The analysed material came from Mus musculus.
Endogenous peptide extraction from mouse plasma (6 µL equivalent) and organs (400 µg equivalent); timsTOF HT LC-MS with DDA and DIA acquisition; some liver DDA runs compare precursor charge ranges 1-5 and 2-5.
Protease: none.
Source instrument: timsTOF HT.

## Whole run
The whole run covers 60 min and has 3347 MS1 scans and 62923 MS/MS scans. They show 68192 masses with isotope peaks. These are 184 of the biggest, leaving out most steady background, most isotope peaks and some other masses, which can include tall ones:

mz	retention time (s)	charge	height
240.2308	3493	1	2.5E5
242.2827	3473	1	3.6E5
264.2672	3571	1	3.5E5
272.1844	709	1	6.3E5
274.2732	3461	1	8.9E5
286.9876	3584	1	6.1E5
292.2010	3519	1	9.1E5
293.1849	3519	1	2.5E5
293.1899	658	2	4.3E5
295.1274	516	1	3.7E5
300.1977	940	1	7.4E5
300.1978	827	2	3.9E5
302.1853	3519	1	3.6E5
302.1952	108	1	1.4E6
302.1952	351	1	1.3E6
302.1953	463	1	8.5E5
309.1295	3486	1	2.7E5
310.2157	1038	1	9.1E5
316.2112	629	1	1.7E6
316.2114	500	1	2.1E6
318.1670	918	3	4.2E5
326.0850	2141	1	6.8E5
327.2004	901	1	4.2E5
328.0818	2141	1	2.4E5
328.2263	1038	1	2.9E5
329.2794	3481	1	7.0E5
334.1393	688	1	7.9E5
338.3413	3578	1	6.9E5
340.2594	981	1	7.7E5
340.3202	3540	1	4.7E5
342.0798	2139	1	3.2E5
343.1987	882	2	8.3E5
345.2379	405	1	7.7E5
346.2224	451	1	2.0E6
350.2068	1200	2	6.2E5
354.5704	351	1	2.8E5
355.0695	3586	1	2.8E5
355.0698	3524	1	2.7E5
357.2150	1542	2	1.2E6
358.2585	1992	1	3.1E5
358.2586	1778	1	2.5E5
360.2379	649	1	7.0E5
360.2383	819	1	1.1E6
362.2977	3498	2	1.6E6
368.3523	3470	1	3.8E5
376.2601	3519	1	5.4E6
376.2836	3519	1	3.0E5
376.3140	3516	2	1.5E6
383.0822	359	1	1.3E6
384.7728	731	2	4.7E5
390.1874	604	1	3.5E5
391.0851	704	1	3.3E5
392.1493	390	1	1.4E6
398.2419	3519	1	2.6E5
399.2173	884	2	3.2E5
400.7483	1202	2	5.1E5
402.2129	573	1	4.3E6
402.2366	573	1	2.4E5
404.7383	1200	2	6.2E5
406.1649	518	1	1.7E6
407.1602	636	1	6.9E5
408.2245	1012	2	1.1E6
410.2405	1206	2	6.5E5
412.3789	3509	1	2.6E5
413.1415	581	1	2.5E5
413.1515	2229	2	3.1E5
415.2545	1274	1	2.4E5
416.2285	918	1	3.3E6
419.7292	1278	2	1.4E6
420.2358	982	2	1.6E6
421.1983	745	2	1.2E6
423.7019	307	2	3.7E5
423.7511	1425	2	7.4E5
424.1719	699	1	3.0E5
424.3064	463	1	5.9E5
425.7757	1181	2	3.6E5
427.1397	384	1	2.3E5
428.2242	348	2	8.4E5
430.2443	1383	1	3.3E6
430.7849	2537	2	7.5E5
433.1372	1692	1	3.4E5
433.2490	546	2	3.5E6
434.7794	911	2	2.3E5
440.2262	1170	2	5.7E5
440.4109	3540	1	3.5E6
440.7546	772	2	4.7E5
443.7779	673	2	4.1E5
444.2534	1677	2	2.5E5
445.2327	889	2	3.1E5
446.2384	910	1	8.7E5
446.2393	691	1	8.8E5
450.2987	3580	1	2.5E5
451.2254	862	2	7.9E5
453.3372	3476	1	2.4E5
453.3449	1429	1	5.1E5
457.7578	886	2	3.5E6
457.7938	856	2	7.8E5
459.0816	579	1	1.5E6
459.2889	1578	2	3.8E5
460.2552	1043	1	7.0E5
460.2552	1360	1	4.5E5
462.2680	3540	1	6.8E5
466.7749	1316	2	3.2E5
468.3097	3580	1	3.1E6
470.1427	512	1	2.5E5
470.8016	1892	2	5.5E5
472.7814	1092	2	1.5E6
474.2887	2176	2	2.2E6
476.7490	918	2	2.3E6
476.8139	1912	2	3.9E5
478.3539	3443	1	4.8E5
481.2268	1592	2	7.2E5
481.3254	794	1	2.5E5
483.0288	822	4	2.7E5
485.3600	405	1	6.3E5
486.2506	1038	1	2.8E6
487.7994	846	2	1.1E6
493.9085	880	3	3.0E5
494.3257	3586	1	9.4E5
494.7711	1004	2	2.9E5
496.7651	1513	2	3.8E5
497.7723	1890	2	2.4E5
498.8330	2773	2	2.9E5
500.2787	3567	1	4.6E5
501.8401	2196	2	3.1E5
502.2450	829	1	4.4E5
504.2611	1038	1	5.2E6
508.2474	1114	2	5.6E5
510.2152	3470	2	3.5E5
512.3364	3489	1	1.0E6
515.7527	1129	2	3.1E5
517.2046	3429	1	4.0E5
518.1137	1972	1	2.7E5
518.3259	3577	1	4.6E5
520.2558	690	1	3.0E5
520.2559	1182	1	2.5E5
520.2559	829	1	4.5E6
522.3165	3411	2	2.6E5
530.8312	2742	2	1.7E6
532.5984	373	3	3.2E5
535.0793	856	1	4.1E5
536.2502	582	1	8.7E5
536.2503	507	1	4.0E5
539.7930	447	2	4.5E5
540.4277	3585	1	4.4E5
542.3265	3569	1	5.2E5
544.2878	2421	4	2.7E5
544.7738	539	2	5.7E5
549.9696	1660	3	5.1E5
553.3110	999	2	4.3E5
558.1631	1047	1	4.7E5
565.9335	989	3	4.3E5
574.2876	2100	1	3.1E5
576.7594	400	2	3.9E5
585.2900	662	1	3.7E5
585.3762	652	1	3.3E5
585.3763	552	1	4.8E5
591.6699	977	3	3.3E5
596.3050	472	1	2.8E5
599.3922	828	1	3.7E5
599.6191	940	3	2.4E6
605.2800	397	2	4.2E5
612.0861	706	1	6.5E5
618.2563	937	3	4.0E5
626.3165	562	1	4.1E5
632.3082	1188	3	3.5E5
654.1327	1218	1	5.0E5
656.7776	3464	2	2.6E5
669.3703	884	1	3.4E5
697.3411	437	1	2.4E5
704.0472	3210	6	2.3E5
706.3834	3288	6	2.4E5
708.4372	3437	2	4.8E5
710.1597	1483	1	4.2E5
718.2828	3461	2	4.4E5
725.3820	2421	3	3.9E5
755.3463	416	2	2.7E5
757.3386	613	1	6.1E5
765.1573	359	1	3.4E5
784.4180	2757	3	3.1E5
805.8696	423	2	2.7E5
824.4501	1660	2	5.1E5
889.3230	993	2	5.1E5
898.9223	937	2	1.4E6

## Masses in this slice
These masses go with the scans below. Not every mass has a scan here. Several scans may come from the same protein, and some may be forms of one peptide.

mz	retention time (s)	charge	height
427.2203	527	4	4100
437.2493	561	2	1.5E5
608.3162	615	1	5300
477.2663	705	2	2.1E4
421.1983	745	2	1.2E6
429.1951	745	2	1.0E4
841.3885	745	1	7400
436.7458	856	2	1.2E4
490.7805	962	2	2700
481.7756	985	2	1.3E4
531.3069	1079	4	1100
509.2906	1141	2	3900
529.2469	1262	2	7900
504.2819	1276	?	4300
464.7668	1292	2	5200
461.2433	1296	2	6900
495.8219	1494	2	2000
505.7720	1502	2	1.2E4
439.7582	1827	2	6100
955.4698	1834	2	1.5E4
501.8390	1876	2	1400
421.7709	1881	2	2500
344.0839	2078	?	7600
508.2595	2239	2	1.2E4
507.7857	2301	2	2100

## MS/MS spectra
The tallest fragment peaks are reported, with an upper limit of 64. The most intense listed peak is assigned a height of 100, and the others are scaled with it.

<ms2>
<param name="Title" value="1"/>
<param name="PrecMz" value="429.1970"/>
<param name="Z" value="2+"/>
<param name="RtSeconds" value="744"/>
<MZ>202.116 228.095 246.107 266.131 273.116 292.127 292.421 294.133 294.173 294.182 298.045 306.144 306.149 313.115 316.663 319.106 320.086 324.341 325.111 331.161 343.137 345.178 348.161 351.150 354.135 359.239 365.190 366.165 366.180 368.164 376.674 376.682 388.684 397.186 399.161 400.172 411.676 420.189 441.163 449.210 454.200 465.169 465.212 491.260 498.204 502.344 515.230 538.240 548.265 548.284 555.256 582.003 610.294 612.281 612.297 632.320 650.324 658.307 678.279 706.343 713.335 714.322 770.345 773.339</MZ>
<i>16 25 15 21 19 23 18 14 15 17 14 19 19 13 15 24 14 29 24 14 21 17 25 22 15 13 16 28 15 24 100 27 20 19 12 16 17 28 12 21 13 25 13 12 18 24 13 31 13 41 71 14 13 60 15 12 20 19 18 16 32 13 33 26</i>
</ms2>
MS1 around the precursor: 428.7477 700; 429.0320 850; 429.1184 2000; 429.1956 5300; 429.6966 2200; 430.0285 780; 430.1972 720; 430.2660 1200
Proposed sequence: SGTGNM(ox)KF
How sure: 98%
Marked peaks:
m/z 228.095: b3-H2O
m/z 246.107: b3
m/z 273.116: int. TGN
m/z 294.182: y2
m/z 319.106: int. GNM(ox)
m/z 348.161: y6-H2O^2
m/z 376.674: y7-H2O^2
m/z 399.161: b5-H2O
m/z 420.189: p-H2O^2
m/z 491.260: y4-CH4SO
m/z 538.240: y4-NH3
m/z 548.284: y5-CH4SO
m/z 555.256: y4
m/z 612.281: y5
m/z 713.335: y6
m/z 770.345: y7

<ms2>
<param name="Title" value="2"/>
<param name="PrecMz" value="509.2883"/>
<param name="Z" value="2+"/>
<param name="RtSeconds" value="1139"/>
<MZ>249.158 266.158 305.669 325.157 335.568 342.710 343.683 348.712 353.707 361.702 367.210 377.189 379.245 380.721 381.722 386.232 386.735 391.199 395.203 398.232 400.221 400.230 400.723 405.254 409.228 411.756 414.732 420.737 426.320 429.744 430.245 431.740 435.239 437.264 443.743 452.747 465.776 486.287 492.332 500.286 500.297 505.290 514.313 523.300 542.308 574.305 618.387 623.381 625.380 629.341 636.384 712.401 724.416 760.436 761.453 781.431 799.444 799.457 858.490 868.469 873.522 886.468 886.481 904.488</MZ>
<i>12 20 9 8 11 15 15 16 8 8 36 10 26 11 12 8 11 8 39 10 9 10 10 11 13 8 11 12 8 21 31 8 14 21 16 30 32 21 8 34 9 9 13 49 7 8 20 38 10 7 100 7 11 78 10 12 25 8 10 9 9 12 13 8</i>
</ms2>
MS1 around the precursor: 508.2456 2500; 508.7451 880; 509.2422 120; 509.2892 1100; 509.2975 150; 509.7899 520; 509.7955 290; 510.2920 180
Proposed sequence: SGLHKLYSL
How sure: 99%
Marked peaks:
m/z 367.210: a4
m/z 379.245: int. LHK
m/z 380.721: y6^2
m/z 395.203: b4
m/z 400.230: b7^2
m/z 437.264: y7^2
m/z 443.743: b8^2
m/z 465.776: y8^2
m/z 492.332: int. LHKL
m/z 500.286: p-H2O^2
m/z 505.290: b5-H2O
m/z 523.300: b5
m/z 542.308: int. HKLY
m/z 623.381: y5
m/z 636.384: b6
m/z 760.436: y6
m/z 781.431: b7-H2O
m/z 799.444: b7
m/z 858.490: a8
m/z 868.469: b8-H2O
m/z 873.522: y7
m/z 886.481: b8

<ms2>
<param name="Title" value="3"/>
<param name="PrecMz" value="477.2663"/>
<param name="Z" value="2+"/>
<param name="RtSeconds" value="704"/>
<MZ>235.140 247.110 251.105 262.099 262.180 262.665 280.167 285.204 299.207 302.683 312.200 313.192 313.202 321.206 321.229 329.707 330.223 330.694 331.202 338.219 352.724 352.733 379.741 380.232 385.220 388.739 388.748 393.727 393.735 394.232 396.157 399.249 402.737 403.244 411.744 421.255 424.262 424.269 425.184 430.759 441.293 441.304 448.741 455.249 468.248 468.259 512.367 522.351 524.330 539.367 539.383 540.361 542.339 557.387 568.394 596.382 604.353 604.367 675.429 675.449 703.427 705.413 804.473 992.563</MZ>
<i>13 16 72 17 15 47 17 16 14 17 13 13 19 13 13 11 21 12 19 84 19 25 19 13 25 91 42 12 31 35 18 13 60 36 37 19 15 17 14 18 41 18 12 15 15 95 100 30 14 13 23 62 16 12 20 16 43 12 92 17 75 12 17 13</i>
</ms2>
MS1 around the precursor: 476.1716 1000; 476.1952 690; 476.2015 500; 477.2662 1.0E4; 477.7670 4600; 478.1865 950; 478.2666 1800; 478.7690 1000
Proposed sequence: RGVKVYTM
How sure: 99%
Marked peaks:
m/z 251.105: y2
m/z 285.204: a3
m/z 313.202: b3
m/z 393.735: b7-H2O^2
m/z 394.232: b7-NH3^2
m/z 396.157: y3-H2O
m/z 402.737: b7^2
m/z 424.269: b4-NH3
m/z 441.293: b4
m/z 468.259: p-H2O^2
m/z 512.367: a5
m/z 522.351: b5-H2O
m/z 540.361: b5
m/z 675.429: a6
m/z 703.427: b6
m/z 804.473: b7

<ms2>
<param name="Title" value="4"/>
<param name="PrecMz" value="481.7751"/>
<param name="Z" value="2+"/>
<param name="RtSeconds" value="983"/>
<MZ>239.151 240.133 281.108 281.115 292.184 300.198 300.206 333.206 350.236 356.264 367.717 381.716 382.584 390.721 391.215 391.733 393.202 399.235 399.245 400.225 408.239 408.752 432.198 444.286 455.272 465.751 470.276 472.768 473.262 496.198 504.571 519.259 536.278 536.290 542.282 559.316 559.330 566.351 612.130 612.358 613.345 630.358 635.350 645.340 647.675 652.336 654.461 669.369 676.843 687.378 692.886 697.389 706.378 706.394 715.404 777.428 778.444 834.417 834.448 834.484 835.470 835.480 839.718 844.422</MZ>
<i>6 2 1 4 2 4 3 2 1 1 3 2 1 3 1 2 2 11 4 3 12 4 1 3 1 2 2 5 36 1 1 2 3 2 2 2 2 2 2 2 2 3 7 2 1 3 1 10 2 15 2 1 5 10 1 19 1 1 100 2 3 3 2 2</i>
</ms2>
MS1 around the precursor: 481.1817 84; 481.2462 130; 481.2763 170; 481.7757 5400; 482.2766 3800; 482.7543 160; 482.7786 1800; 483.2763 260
Proposed sequence: KGAAVRVDF
How sure: 99%
Marked peaks:
m/z 239.151: b3-H2O
m/z 240.133: b3-NH3
m/z 281.115: y2
m/z 292.184: b6^2
m/z 333.206: b7-NH3^2
m/z 390.721: b8-NH3^2
m/z 399.235: b8^2
m/z 470.276: int. VRVD
m/z 472.768: p-H2O^2
m/z 473.262: p-NH3^2
m/z 519.259: y4-NH3
m/z 536.278: y4
m/z 566.351: b6-NH3
m/z 635.350: y5
m/z 706.394: y6
m/z 777.428: y7
m/z 834.448: y8

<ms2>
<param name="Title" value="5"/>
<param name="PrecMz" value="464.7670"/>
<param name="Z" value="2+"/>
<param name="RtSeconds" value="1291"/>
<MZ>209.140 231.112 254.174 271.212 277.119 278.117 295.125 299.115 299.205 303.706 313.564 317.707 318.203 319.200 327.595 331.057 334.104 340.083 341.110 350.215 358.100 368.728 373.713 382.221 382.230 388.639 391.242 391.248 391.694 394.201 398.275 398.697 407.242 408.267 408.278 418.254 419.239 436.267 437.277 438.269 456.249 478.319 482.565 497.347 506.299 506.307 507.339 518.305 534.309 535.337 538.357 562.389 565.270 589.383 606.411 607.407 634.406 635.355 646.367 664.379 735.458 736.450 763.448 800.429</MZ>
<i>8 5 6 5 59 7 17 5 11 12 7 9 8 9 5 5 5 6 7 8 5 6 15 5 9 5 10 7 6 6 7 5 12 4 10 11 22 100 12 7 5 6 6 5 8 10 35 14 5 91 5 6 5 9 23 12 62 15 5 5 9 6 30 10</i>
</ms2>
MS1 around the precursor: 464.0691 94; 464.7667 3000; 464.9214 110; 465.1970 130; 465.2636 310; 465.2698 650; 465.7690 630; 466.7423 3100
Proposed sequence: KGLHVVEF
How sure: 99%
Marked peaks:
m/z 271.212: a3
m/z 277.119: y2-H2O
m/z 295.125: y2
m/z 299.205: b3
m/z 317.707: b6^2
m/z 373.713: b7-NH3^2
m/z 382.230: b7^2
m/z 394.201: y3
m/z 407.242: int. GLHV
m/z 418.254: b4-H2O
m/z 419.239: b4-NH3
m/z 436.267: b4
m/z 456.249: p-NH3^2
m/z 507.339: a5
m/z 518.305: b5-NH3
m/z 535.337: b5
m/z 606.411: a6
m/z 634.406: b6
m/z 735.458: a7
m/z 763.448: b7
m/z 800.429: y7

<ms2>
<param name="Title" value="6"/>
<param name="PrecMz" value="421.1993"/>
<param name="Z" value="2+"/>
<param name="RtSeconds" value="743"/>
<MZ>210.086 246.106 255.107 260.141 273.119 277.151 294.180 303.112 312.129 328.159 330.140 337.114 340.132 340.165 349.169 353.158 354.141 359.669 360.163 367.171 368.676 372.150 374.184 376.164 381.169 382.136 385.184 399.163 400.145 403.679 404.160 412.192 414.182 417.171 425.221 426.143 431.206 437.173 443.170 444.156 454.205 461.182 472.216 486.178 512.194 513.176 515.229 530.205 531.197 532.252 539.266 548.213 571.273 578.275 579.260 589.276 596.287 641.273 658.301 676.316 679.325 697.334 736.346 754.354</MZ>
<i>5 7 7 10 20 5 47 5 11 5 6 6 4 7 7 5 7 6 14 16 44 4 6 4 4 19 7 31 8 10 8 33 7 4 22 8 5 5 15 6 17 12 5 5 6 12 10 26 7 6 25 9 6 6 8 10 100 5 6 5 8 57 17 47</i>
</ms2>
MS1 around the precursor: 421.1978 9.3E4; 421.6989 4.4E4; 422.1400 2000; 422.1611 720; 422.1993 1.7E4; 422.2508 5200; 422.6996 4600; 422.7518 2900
Relative to scan 1, the neutral mass is about 16.00 Da lighter. The peaks in common include that scan's b3 and y2. Shifted by that mass: scan 1's y4 to 539.266, y5 to 596.287, y6 to 697.334, y7 to 754.354.
Proposed sequence: SGTGNMKF
How sure: 99%
Marked peaks:
m/z 246.106: b3
m/z 255.107: int. TGN-H2O
m/z 260.141: int. MK
m/z 273.119: int. TGN
m/z 277.151: y2-NH3
m/z 294.180: y2
m/z 303.112: int. GNM
m/z 330.140: b7-NH3^2
m/z 340.165: y6-H2O^2
m/z 349.169: y6^2
m/z 368.676: y7-H2O^2
m/z 374.184: int. NMK
m/z 399.163: b5-H2O
m/z 400.145: b5-NH3
m/z 404.160: int. TGNM
m/z 412.192: p-H2O^2
m/z 417.171: b5
m/z 425.221: y3
m/z 431.206: int. GNMK
m/z 530.205: b6-H2O
m/z 539.266: y4
m/z 548.213: b6
m/z 579.260: y5-NH3
m/z 596.287: y5
m/z 658.301: b7-H2O
m/z 676.316: b7
m/z 679.325: y6-H2O
m/z 697.334: y6
m/z 736.346: y7-H2O
m/z 754.354: y7

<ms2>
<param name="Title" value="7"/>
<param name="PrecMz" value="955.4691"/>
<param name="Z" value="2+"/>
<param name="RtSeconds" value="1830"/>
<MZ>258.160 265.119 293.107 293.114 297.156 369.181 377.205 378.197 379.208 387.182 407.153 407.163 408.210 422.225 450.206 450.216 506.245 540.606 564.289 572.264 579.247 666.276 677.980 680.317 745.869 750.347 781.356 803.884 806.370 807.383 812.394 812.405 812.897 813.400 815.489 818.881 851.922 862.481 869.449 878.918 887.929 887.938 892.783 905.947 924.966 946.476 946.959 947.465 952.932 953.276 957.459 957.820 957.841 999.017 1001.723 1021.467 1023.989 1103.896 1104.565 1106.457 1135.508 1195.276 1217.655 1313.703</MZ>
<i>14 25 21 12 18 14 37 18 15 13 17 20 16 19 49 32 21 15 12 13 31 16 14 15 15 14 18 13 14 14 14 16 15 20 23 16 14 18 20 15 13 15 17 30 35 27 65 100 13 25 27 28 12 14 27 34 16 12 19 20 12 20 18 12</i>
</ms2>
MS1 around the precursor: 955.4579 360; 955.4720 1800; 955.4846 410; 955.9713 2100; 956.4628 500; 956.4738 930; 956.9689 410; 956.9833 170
Proposed sequence: unassigned

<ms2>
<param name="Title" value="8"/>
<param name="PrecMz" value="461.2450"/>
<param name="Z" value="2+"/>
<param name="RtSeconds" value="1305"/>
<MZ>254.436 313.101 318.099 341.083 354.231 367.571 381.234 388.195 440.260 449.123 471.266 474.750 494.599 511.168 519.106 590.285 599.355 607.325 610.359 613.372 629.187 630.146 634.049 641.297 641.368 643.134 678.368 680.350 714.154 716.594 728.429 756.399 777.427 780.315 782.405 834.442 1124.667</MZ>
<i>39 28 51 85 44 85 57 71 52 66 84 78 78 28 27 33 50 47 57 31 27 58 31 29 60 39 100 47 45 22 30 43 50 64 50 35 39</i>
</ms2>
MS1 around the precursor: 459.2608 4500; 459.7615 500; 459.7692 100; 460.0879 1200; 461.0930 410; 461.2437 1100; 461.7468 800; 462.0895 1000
Proposed sequence: SGVARGIDF
How sure: 99%
Marked peaks:
m/z 471.266: b5
m/z 590.285: y5-NH3
m/z 607.325: y5
m/z 641.368: b7
m/z 678.368: y6
m/z 756.399: b8
m/z 777.427: y7
m/z 834.442: y8

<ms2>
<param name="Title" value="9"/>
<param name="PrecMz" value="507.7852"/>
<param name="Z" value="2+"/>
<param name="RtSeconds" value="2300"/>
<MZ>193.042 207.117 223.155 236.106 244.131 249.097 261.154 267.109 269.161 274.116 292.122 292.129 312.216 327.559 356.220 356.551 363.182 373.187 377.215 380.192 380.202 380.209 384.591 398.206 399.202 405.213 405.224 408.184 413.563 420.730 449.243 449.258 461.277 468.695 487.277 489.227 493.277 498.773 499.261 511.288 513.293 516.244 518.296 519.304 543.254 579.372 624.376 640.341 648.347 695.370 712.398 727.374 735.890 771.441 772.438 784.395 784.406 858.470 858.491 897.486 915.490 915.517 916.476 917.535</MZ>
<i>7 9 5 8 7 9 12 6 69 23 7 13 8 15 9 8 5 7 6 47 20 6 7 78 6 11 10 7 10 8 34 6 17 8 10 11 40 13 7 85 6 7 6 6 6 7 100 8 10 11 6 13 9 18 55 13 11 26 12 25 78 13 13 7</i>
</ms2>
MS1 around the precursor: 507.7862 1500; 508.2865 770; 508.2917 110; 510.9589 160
Proposed sequence: VGSFLLEHL
How sure: 99%
Marked peaks:
m/z 244.131: b3
m/z 249.097: int. EH-H2O
m/z 267.109: int. EH
m/z 269.161: y2
m/z 292.129: int. GSF
m/z 356.220: int. LLE
m/z 373.187: b4-H2O
m/z 377.215: y6-H2O^2
m/z 380.192: y3-H2O
m/z 398.206: y3
m/z 405.213: int. GSFL
m/z 420.730: y7-H2O^2
m/z 449.243: y8-H2O^2
m/z 461.277: int. SFLL
m/z 493.277: y4-H2O
m/z 498.773: p-H2O^2
m/z 511.288: y4
m/z 624.376: y5
m/z 771.441: y6
m/z 858.470: y7
m/z 897.486: y8-H2O
m/z 915.490: y8

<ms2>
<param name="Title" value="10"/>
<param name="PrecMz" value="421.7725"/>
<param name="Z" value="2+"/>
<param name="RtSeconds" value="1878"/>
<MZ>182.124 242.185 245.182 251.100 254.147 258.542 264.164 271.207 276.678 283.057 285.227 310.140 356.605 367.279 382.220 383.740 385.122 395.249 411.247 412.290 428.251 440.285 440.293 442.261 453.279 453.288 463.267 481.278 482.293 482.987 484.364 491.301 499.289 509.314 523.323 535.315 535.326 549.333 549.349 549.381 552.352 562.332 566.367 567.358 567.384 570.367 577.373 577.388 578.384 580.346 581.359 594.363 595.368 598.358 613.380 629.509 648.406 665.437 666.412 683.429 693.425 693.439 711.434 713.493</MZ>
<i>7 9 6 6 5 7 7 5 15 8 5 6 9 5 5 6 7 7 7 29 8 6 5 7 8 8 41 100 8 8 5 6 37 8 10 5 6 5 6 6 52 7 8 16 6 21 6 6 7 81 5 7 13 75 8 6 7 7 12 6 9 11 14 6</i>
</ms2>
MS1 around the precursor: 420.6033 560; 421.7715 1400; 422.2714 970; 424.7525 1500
Proposed sequence: EGLKAVLL
How sure: 65%
Not ruled out: EIGKAVIL 30%
More than one peptide fits the precursor and some of the fragments.
Marked peaks (top candidate):
m/z 412.290: int. LKAV
m/z 428.251: b4
m/z 481.278: b5-H2O
m/z 499.289: b5
m/z 580.346: b6-H2O
m/z 598.358: b6
m/z 693.425: b7-H2O
m/z 711.434: b7
m/z 713.493: y7

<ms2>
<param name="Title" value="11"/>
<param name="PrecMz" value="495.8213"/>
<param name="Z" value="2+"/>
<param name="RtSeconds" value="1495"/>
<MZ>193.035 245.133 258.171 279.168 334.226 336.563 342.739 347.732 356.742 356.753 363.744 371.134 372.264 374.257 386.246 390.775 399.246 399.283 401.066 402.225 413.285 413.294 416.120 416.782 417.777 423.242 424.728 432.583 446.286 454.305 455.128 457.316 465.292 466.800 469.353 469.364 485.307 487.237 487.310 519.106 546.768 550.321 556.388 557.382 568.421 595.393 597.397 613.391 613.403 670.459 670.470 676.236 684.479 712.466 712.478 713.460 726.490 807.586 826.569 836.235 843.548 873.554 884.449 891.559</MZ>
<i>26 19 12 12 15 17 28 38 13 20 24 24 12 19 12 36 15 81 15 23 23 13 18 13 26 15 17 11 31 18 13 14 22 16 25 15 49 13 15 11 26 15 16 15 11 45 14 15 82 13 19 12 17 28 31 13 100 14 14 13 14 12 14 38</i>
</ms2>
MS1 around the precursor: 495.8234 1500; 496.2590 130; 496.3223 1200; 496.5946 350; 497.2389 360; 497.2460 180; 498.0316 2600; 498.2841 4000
Proposed sequence: VGSKLKVIF
How sure: 99%
Marked peaks:
m/z 279.168: y2
m/z 347.732: b7-H2O^2
m/z 356.742: b7^2
m/z 374.257: y6^2
m/z 413.285: b8^2
m/z 417.777: y7^2
m/z 446.286: y8^2
m/z 485.307: b5
m/z 487.310: p-NH3^2
m/z 595.393: b6-H2O
m/z 613.403: b6
m/z 684.479: a7
m/z 712.466: b7
m/z 873.554: y8-H2O
m/z 891.559: y8

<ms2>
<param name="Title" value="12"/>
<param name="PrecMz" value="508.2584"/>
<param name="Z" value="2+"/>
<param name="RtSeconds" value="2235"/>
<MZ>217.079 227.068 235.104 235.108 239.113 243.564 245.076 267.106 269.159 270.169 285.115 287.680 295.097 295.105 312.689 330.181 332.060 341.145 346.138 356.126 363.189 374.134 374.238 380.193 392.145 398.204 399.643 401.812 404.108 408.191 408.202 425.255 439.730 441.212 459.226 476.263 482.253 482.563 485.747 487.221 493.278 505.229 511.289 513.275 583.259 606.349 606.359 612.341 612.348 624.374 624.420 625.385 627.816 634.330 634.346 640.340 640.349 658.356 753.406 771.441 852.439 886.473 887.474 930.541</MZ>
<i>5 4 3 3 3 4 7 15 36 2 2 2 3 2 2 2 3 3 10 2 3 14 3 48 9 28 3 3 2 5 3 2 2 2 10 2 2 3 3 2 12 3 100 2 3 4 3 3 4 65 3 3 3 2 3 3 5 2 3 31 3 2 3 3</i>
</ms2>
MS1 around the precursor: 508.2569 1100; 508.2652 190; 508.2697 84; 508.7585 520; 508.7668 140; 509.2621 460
Proposed sequence: EDFLLEHI
How sure: 99%
Marked peaks:
m/z 217.079: a2
m/z 227.068: b2-H2O
m/z 245.076: b2
m/z 269.159: y2
m/z 312.689: y5^2
m/z 374.134: b3-H2O
m/z 380.193: y3-H2O
m/z 392.145: b3
m/z 398.204: y3
m/z 487.221: b4-H2O
m/z 493.278: y4-H2O
m/z 505.229: b4
m/z 511.289: y4
m/z 606.359: y5-H2O
m/z 624.374: y5
m/z 771.441: y6
m/z 886.473: y7

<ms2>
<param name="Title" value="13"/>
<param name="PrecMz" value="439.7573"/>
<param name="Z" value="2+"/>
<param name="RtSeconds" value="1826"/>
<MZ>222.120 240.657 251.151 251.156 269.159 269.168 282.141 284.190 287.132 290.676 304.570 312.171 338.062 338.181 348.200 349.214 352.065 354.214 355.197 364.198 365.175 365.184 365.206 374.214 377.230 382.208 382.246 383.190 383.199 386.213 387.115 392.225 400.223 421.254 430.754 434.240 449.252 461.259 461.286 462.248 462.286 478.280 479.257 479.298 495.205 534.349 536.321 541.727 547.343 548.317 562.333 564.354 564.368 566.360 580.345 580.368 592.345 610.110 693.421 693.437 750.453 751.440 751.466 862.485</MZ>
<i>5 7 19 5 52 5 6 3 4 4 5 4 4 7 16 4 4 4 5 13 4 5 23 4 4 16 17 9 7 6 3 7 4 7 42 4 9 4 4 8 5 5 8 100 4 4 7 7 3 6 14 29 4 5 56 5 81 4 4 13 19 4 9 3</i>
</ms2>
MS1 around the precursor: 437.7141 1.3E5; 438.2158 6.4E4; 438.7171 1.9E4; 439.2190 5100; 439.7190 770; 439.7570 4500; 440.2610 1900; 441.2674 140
Proposed sequence: QGLTPLHL
How sure: 99%
Marked peaks:
m/z 251.151: y2-H2O
m/z 269.159: y2
m/z 282.141: b3-NH3
m/z 290.676: y5^2
m/z 365.206: b7-H2O^2
m/z 374.214: b7^2
m/z 382.208: b4-H2O
m/z 382.246: y3
m/z 383.190: b4-NH3
m/z 400.223: b4
m/z 430.754: p-H2O^2
m/z 449.252: int. TPLH
m/z 461.286: y4-H2O
m/z 479.257: b5-H2O
m/z 479.298: y4
m/z 562.333: y5-H2O
m/z 580.345: y5
m/z 592.345: b6-H2O
m/z 693.437: y6
m/z 750.453: y7

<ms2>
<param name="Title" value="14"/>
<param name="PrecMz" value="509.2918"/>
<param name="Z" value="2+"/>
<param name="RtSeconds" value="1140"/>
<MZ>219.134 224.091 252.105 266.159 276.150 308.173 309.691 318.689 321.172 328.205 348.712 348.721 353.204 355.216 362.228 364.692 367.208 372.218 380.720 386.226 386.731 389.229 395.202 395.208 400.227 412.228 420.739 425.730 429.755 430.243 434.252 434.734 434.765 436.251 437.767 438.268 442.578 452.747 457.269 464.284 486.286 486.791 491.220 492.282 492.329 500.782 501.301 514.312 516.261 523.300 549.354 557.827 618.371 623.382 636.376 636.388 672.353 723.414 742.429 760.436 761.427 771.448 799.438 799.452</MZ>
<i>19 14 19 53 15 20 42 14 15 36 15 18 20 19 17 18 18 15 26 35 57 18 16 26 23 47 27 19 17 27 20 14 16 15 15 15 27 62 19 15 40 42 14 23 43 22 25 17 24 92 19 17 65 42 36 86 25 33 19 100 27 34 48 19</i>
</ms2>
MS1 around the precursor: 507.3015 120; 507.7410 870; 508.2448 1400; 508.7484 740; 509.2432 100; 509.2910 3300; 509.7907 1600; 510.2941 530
The same precursor as scan 2 and at about the same time. The peaks in common include scan 2's b4, b5, b6, b7, b7^2, y5, y6 and y6^2.
Proposed sequence: SGLHKLYSL
How sure: 98%
Marked peaks:
m/z 219.134: y2
m/z 308.173: int. GLH
m/z 309.691: b6-H2O^2
m/z 318.689: b6^2
m/z 367.208: a4
m/z 380.720: y6^2
m/z 395.202: b4
m/z 400.227: b7^2
m/z 434.734: b8-H2O^2
m/z 457.269: y8-NH3^2
m/z 492.282: int. KLYS
m/z 492.329: int. LHKL
m/z 500.782: p-NH3^2
m/z 523.300: b5
m/z 618.371: b6-H2O
m/z 623.382: y5
m/z 636.388: b6
m/z 742.429: y6-H2O
m/z 760.436: y6
m/z 771.448: a7
m/z 799.452: b7

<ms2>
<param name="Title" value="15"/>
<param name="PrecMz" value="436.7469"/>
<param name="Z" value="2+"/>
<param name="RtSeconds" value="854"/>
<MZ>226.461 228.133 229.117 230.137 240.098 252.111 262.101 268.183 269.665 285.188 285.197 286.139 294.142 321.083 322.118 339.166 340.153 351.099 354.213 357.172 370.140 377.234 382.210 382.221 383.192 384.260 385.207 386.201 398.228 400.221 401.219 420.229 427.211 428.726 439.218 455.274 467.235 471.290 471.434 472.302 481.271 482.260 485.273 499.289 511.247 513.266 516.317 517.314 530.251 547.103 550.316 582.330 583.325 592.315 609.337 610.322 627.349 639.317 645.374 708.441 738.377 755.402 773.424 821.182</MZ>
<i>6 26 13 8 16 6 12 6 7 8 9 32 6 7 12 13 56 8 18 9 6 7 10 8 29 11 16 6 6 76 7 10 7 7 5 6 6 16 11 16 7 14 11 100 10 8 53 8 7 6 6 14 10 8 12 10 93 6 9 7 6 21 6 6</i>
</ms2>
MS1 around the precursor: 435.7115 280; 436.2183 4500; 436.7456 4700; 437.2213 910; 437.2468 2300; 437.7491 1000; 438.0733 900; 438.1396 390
Proposed sequence: VEGAKAAGAV
How sure: 95%
Marked peaks:
m/z 228.133: y3-H2O
m/z 229.117: b2
m/z 286.139: b3
m/z 339.166: b4-H2O
m/z 357.172: b4
m/z 386.201: int. EGAK
m/z 485.273: b5
m/z 499.289: y6-NH3
m/z 516.317: y6
m/z 609.337: b7-H2O
m/z 610.322: b7-NH3
m/z 627.349: b7
m/z 738.377: b9-NH3
m/z 755.402: b9
m/z 773.424: y9

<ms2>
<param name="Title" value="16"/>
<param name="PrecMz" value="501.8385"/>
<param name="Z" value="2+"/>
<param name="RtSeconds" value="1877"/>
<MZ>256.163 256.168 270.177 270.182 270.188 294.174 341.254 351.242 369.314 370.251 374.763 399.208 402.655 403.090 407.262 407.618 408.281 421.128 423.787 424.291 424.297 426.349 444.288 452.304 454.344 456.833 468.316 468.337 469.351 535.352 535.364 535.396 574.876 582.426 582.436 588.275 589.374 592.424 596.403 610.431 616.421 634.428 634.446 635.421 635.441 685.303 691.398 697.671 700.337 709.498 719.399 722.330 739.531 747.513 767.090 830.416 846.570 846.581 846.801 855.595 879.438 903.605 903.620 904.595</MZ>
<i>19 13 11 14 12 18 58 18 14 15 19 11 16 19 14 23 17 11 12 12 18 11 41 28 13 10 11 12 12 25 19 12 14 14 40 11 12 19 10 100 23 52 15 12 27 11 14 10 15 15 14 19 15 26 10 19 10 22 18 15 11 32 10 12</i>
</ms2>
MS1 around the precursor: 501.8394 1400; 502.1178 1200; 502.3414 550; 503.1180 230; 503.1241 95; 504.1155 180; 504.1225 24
Proposed sequence: VGVIVKIKF
How sure: 99%
Marked peaks:
m/z 256.168: b3
m/z 270.182: int. GVI
m/z 341.254: int. IVK
m/z 351.242: b4-H2O
m/z 407.262: y3
m/z 423.787: y7^2
m/z 424.291: y7^2 iso1
m/z 452.304: y8^2
m/z 468.316: b5
m/z 469.351: int. VKIK
m/z 535.364: y4
m/z 596.403: b6
m/z 634.428: y5
m/z 709.498: b7
m/z 747.513: y6
m/z 846.581: y7
m/z 903.605: y8

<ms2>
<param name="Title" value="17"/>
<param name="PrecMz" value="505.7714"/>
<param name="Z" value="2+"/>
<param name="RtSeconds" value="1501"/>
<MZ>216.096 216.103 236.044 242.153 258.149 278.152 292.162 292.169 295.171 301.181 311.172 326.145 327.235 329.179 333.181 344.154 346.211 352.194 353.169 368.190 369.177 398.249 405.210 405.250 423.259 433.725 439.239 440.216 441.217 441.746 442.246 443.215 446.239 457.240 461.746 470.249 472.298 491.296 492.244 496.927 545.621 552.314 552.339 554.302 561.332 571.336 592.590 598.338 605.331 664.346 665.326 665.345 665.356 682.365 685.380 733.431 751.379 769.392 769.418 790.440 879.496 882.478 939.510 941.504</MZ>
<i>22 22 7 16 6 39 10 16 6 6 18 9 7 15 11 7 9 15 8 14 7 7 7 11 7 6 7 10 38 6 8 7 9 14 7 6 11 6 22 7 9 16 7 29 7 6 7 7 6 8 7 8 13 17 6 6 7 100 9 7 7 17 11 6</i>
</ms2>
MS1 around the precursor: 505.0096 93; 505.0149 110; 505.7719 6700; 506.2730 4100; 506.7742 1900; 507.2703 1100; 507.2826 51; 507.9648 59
Proposed sequence: AGLSQIYKM
How sure: 99%
Marked peaks:
m/z 216.096: int. SQ
m/z 242.153: b3
m/z 278.152: y2
m/z 311.172: b4-H2O
m/z 329.179: b4
m/z 405.250: int. IYK
m/z 440.216: b5-NH3
m/z 441.217: y3
m/z 441.746: y7^2
m/z 457.240: b5
m/z 461.746: y8-NH3^2
m/z 470.249: y8^2
m/z 492.244: int. SQIY
m/z 552.314: b6-H2O
m/z 554.302: y4
m/z 665.326: y5-NH3
m/z 682.365: y5
m/z 751.379: y6-H2O
m/z 769.392: y6
m/z 882.478: y7
m/z 939.510: y8

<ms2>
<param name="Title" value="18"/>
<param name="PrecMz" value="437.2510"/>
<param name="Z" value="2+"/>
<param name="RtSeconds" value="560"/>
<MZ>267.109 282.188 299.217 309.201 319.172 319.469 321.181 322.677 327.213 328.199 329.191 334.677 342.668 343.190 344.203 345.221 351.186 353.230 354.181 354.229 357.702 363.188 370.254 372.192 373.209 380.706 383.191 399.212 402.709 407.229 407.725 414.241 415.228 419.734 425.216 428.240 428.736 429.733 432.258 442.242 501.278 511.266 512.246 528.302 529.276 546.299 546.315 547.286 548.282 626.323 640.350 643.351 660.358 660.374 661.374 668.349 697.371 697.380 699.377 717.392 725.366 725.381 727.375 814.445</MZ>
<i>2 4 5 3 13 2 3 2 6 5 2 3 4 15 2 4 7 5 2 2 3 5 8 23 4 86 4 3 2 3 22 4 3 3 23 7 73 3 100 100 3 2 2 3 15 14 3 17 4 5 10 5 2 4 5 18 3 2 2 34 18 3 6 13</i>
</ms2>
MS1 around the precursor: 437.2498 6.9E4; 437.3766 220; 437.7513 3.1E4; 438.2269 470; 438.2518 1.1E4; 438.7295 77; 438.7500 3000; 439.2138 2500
Proposed sequence: RGLDSRGL
How sure: 99%
Marked peaks:
m/z 299.217: a3
m/z 309.201: b3-H2O
m/z 327.213: b3
m/z 328.199: y3-NH3
m/z 334.677: b6-NH3^2
m/z 343.190: b6^2
m/z 345.221: y3
m/z 363.188: b7-NH3^2
m/z 414.241: y4-H2O
m/z 415.228: y4-NH3
m/z 425.216: b4-NH3
m/z 428.240: p-H2O^2
m/z 428.736: p-NH3^2
m/z 432.258: y4
m/z 442.242: b4
m/z 501.278: a5
m/z 511.266: b5-H2O
m/z 512.246: b5-NH3
m/z 529.276: b5
m/z 547.286: y5
m/z 643.351: y6-NH3
m/z 660.374: y6
m/z 668.349: b6-NH3
m/z 699.377: y7-H2O
m/z 717.392: y7
m/z 725.366: b7-NH3

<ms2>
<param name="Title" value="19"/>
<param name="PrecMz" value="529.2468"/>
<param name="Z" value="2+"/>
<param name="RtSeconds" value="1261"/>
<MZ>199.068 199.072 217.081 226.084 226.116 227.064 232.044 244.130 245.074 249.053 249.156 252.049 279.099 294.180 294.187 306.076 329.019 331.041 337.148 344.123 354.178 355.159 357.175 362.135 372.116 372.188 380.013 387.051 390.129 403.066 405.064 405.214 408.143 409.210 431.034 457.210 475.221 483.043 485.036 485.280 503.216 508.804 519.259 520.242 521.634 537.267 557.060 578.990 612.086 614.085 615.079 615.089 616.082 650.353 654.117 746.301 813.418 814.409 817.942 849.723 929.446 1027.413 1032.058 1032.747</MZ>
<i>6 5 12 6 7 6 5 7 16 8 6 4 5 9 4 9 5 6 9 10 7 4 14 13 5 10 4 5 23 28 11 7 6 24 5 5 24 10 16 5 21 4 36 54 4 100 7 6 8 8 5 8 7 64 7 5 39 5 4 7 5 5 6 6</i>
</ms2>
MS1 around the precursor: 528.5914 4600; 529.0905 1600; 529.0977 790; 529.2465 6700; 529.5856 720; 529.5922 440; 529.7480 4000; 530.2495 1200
Proposed sequence: EDYIQDKF
How sure: 99%
Marked peaks:
m/z 217.081: a2
m/z 227.064: b2-H2O
m/z 244.130: int. DK
m/z 245.074: b2
m/z 279.099: int. DY
m/z 294.180: y2
m/z 357.175: int. IQD
m/z 372.188: int. QDK
m/z 390.129: b3-H2O
m/z 405.214: int. YIQ
m/z 408.143: b3
m/z 409.210: y3
m/z 503.216: b4-H2O
m/z 519.259: y4-H2O
m/z 520.242: p-H2O^2
m/z 537.267: y4
m/z 650.353: y5
m/z 746.301: b6-H2O
m/z 813.418: y6

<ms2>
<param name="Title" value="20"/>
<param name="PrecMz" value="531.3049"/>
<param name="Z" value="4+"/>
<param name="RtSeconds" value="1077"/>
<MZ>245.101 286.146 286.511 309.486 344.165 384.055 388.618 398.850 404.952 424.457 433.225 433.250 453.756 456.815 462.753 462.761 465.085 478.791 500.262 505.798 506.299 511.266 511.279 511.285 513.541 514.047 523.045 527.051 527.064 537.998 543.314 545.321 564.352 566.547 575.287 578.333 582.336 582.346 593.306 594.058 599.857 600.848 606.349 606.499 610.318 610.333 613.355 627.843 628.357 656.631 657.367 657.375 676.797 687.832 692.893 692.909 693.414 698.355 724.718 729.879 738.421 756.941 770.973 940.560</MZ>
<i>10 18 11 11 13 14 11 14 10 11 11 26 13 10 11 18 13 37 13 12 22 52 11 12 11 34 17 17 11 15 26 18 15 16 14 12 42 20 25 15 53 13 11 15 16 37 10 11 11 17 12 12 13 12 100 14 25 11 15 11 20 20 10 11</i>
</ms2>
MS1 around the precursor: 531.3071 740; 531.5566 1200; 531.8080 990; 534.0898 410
Proposed sequence: REPQVKWLEQQVAKRRA
How sure: 90%
Marked peaks:
m/z 286.146: b2
m/z 453.756: b7-H2O^2
m/z 462.753: b7^2
m/z 478.791: y8^2
m/z 511.266: b4
m/z 527.051: p-NH3^4
m/z 543.314: y9^2
m/z 582.336: a5
m/z 593.306: b5-NH3
m/z 599.857: y10^2
m/z 610.333: b5
m/z 692.893: y11^2
m/z 738.421: b6
m/z 756.941: y12^2

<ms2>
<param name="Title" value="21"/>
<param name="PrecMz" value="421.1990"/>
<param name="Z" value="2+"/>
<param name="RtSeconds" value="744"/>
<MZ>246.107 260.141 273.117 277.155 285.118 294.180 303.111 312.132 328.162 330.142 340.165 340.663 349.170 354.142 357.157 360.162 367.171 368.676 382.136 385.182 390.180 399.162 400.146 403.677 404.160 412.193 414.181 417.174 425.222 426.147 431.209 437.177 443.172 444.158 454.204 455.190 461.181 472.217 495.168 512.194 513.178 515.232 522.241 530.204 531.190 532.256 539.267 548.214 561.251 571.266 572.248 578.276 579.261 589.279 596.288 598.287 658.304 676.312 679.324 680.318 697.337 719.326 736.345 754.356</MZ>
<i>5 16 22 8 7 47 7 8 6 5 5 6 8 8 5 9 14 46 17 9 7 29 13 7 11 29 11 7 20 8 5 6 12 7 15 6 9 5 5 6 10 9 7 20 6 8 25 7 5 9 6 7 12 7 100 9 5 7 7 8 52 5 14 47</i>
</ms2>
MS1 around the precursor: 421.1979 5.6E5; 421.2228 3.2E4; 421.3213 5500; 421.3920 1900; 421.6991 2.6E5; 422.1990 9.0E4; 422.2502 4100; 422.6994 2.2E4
Same precursor as scan 6 and at about the same time. The peaks in common include that scan's b7, y2, y3, y4, y5, y6, y6^2 and y7.
Proposed sequence: SGTGNMKF
How sure: 99%
Marked peaks:
m/z 246.107: b3
m/z 260.141: int. MK
m/z 277.155: y2-NH3
m/z 285.118: b4-H2O
m/z 294.180: y2
m/z 303.111: int. GNM
m/z 330.142: b7-NH3^2
m/z 340.165: y6-H2O^2
m/z 340.663: y6-NH3^2
m/z 349.170: y6^2
m/z 368.676: y7-H2O^2
m/z 399.162: b5-H2O
m/z 400.146: b5-NH3
m/z 404.160: int. TGNM
m/z 412.193: p-H2O^2
m/z 417.174: b5
m/z 425.222: y3
m/z 431.209: int. GNMK
m/z 522.241: y4-NH3
m/z 530.204: b6-H2O
m/z 531.190: b6-NH3
m/z 539.267: y4
m/z 548.214: b6
m/z 579.261: y5-NH3
m/z 596.288: y5
m/z 658.304: b7-H2O
m/z 676.312: b7
m/z 679.324: y6-H2O
m/z 680.318: y6-NH3
m/z 697.337: y6
m/z 736.345: y7-H2O
m/z 754.356: y7

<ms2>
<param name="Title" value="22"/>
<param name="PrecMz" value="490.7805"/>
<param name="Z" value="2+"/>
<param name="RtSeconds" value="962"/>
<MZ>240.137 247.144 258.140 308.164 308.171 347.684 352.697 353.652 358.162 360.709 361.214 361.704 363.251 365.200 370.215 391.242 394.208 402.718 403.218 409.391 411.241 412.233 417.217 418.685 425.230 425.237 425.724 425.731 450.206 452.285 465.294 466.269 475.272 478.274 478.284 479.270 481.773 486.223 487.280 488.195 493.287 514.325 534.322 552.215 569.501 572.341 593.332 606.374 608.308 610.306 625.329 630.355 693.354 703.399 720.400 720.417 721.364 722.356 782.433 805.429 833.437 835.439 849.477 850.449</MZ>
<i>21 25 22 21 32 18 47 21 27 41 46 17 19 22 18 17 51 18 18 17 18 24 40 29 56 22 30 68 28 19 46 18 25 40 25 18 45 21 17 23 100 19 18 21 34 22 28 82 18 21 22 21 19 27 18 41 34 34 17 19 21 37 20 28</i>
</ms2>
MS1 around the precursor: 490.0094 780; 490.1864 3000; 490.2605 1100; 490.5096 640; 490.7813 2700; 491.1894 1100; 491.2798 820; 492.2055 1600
Proposed sequence: KGLGHLNEL
How sure: 95%
Marked peaks:
m/z 247.144: b5^2
m/z 308.171: int. LGH
m/z 358.162: y3-NH3
m/z 360.709: b7^2
m/z 425.230: b8^2
m/z 465.294: a5
m/z 475.272: b5-H2O
m/z 481.773: p-H2O^2
m/z 493.287: b5
m/z 606.374: b6
m/z 608.308: y5-NH3
m/z 625.329: y5
m/z 703.399: b7-NH3
m/z 720.417: b7
m/z 835.439: y8-NH3

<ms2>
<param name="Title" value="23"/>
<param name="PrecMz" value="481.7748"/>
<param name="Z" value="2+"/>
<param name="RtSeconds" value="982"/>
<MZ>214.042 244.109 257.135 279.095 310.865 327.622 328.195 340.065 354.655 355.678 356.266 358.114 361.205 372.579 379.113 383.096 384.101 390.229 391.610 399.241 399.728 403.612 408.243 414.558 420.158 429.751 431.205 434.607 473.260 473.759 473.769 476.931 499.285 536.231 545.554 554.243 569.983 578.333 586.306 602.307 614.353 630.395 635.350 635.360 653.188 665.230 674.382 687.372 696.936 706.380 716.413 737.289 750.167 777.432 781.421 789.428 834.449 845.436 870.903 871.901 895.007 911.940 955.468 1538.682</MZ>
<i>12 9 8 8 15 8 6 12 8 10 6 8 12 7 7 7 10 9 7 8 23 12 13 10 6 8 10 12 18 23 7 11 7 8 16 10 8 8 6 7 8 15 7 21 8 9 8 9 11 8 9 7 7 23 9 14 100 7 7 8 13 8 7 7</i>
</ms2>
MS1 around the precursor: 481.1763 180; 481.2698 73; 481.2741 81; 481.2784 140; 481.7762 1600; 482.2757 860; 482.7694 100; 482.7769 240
Same precursor as scan 4 and at about the same time. The peaks in common include scan 4's b8^2, y5, y6, y7 and y8.
Proposed sequence: KGAAVRVDF
How sure: 98%
Marked peaks:
m/z 328.195: b4
m/z 390.229: b8-H2O^2
m/z 399.241: b8^2
m/z 473.260: p-NH3^2
m/z 635.350: y5
m/z 706.380: y6
m/z 777.432: y7
m/z 834.449: y8

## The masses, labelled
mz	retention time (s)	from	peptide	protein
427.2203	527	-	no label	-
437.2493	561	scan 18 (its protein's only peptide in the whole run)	RGLDSRGL	Hnrnpul2 (rests on one peptide)
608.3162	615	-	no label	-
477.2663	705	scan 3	RGVKVYTM	Furin
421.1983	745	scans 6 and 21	SGTGNMKF	Pygl (or a close relative)
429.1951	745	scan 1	SGTGNM(ox)KF	Pygl (or a close relative)
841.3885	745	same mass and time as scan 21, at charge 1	SGTGNMKF	Pygl (or a close relative)
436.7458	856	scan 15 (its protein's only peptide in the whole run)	VEGAKAAGAV	Plaat5 (rests on one peptide)
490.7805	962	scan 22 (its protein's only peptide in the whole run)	KGLGHLNEL	Slf1 (rests on one peptide)
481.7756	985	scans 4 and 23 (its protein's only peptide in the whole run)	KGAAVRVDF	Ugt2b1 (rests on one peptide)
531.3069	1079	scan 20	REPQVKWLEQQVAKRRA	Furin
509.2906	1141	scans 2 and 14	SGLHKLYSL	Nisch
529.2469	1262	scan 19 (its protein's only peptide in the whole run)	EDYIQDKF	Csnk2b (rests on one peptide)
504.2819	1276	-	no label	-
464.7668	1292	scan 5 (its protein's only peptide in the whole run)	KGLHVVEF	Mrps5 (rests on one peptide)
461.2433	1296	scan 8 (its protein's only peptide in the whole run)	SGVARGIDF	Ddx56 (rests on one peptide)
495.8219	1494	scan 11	VGSKLKVIF	Pygl
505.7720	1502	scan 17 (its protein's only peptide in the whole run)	AGLSQIYKM	Foxn2 (rests on one peptide)
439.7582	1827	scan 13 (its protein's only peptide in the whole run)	QGLTPLHL	Pla2g6 (rests on one peptide)
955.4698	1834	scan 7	no label	-
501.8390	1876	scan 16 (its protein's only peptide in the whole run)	VGVIVKIKF	Eif3c (rests on one peptide)
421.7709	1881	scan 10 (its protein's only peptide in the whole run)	EGLKAVLL (uncertain)	Lss, if the peptide is right (rests on one peptide)
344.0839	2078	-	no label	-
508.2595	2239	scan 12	EDFLLEHI	Nisch
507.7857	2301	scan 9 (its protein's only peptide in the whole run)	VGSFLLEHL	Phykpl (rests on one peptide)

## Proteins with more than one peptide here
- Scans 1, 6, 11 and 21: 2 peptides of Glycogen phosphorylase, liver form (Pygl, Q9ET01). These scans cover residues 637-645 and 675-682 of its 850 residues. 1 of the peptides could also come from a close relative.
- Scans 2, 12 and 14: 2 peptides of Nischarin (Nisch, Q80TM9). These scans cover residues 373-381 and 698-705 of its 1593 residues.
- Scans 3 and 20: 2 peptides of Furin (Furin, P23188). These scans cover residues 89-105 and 744-751 of its 793 residues.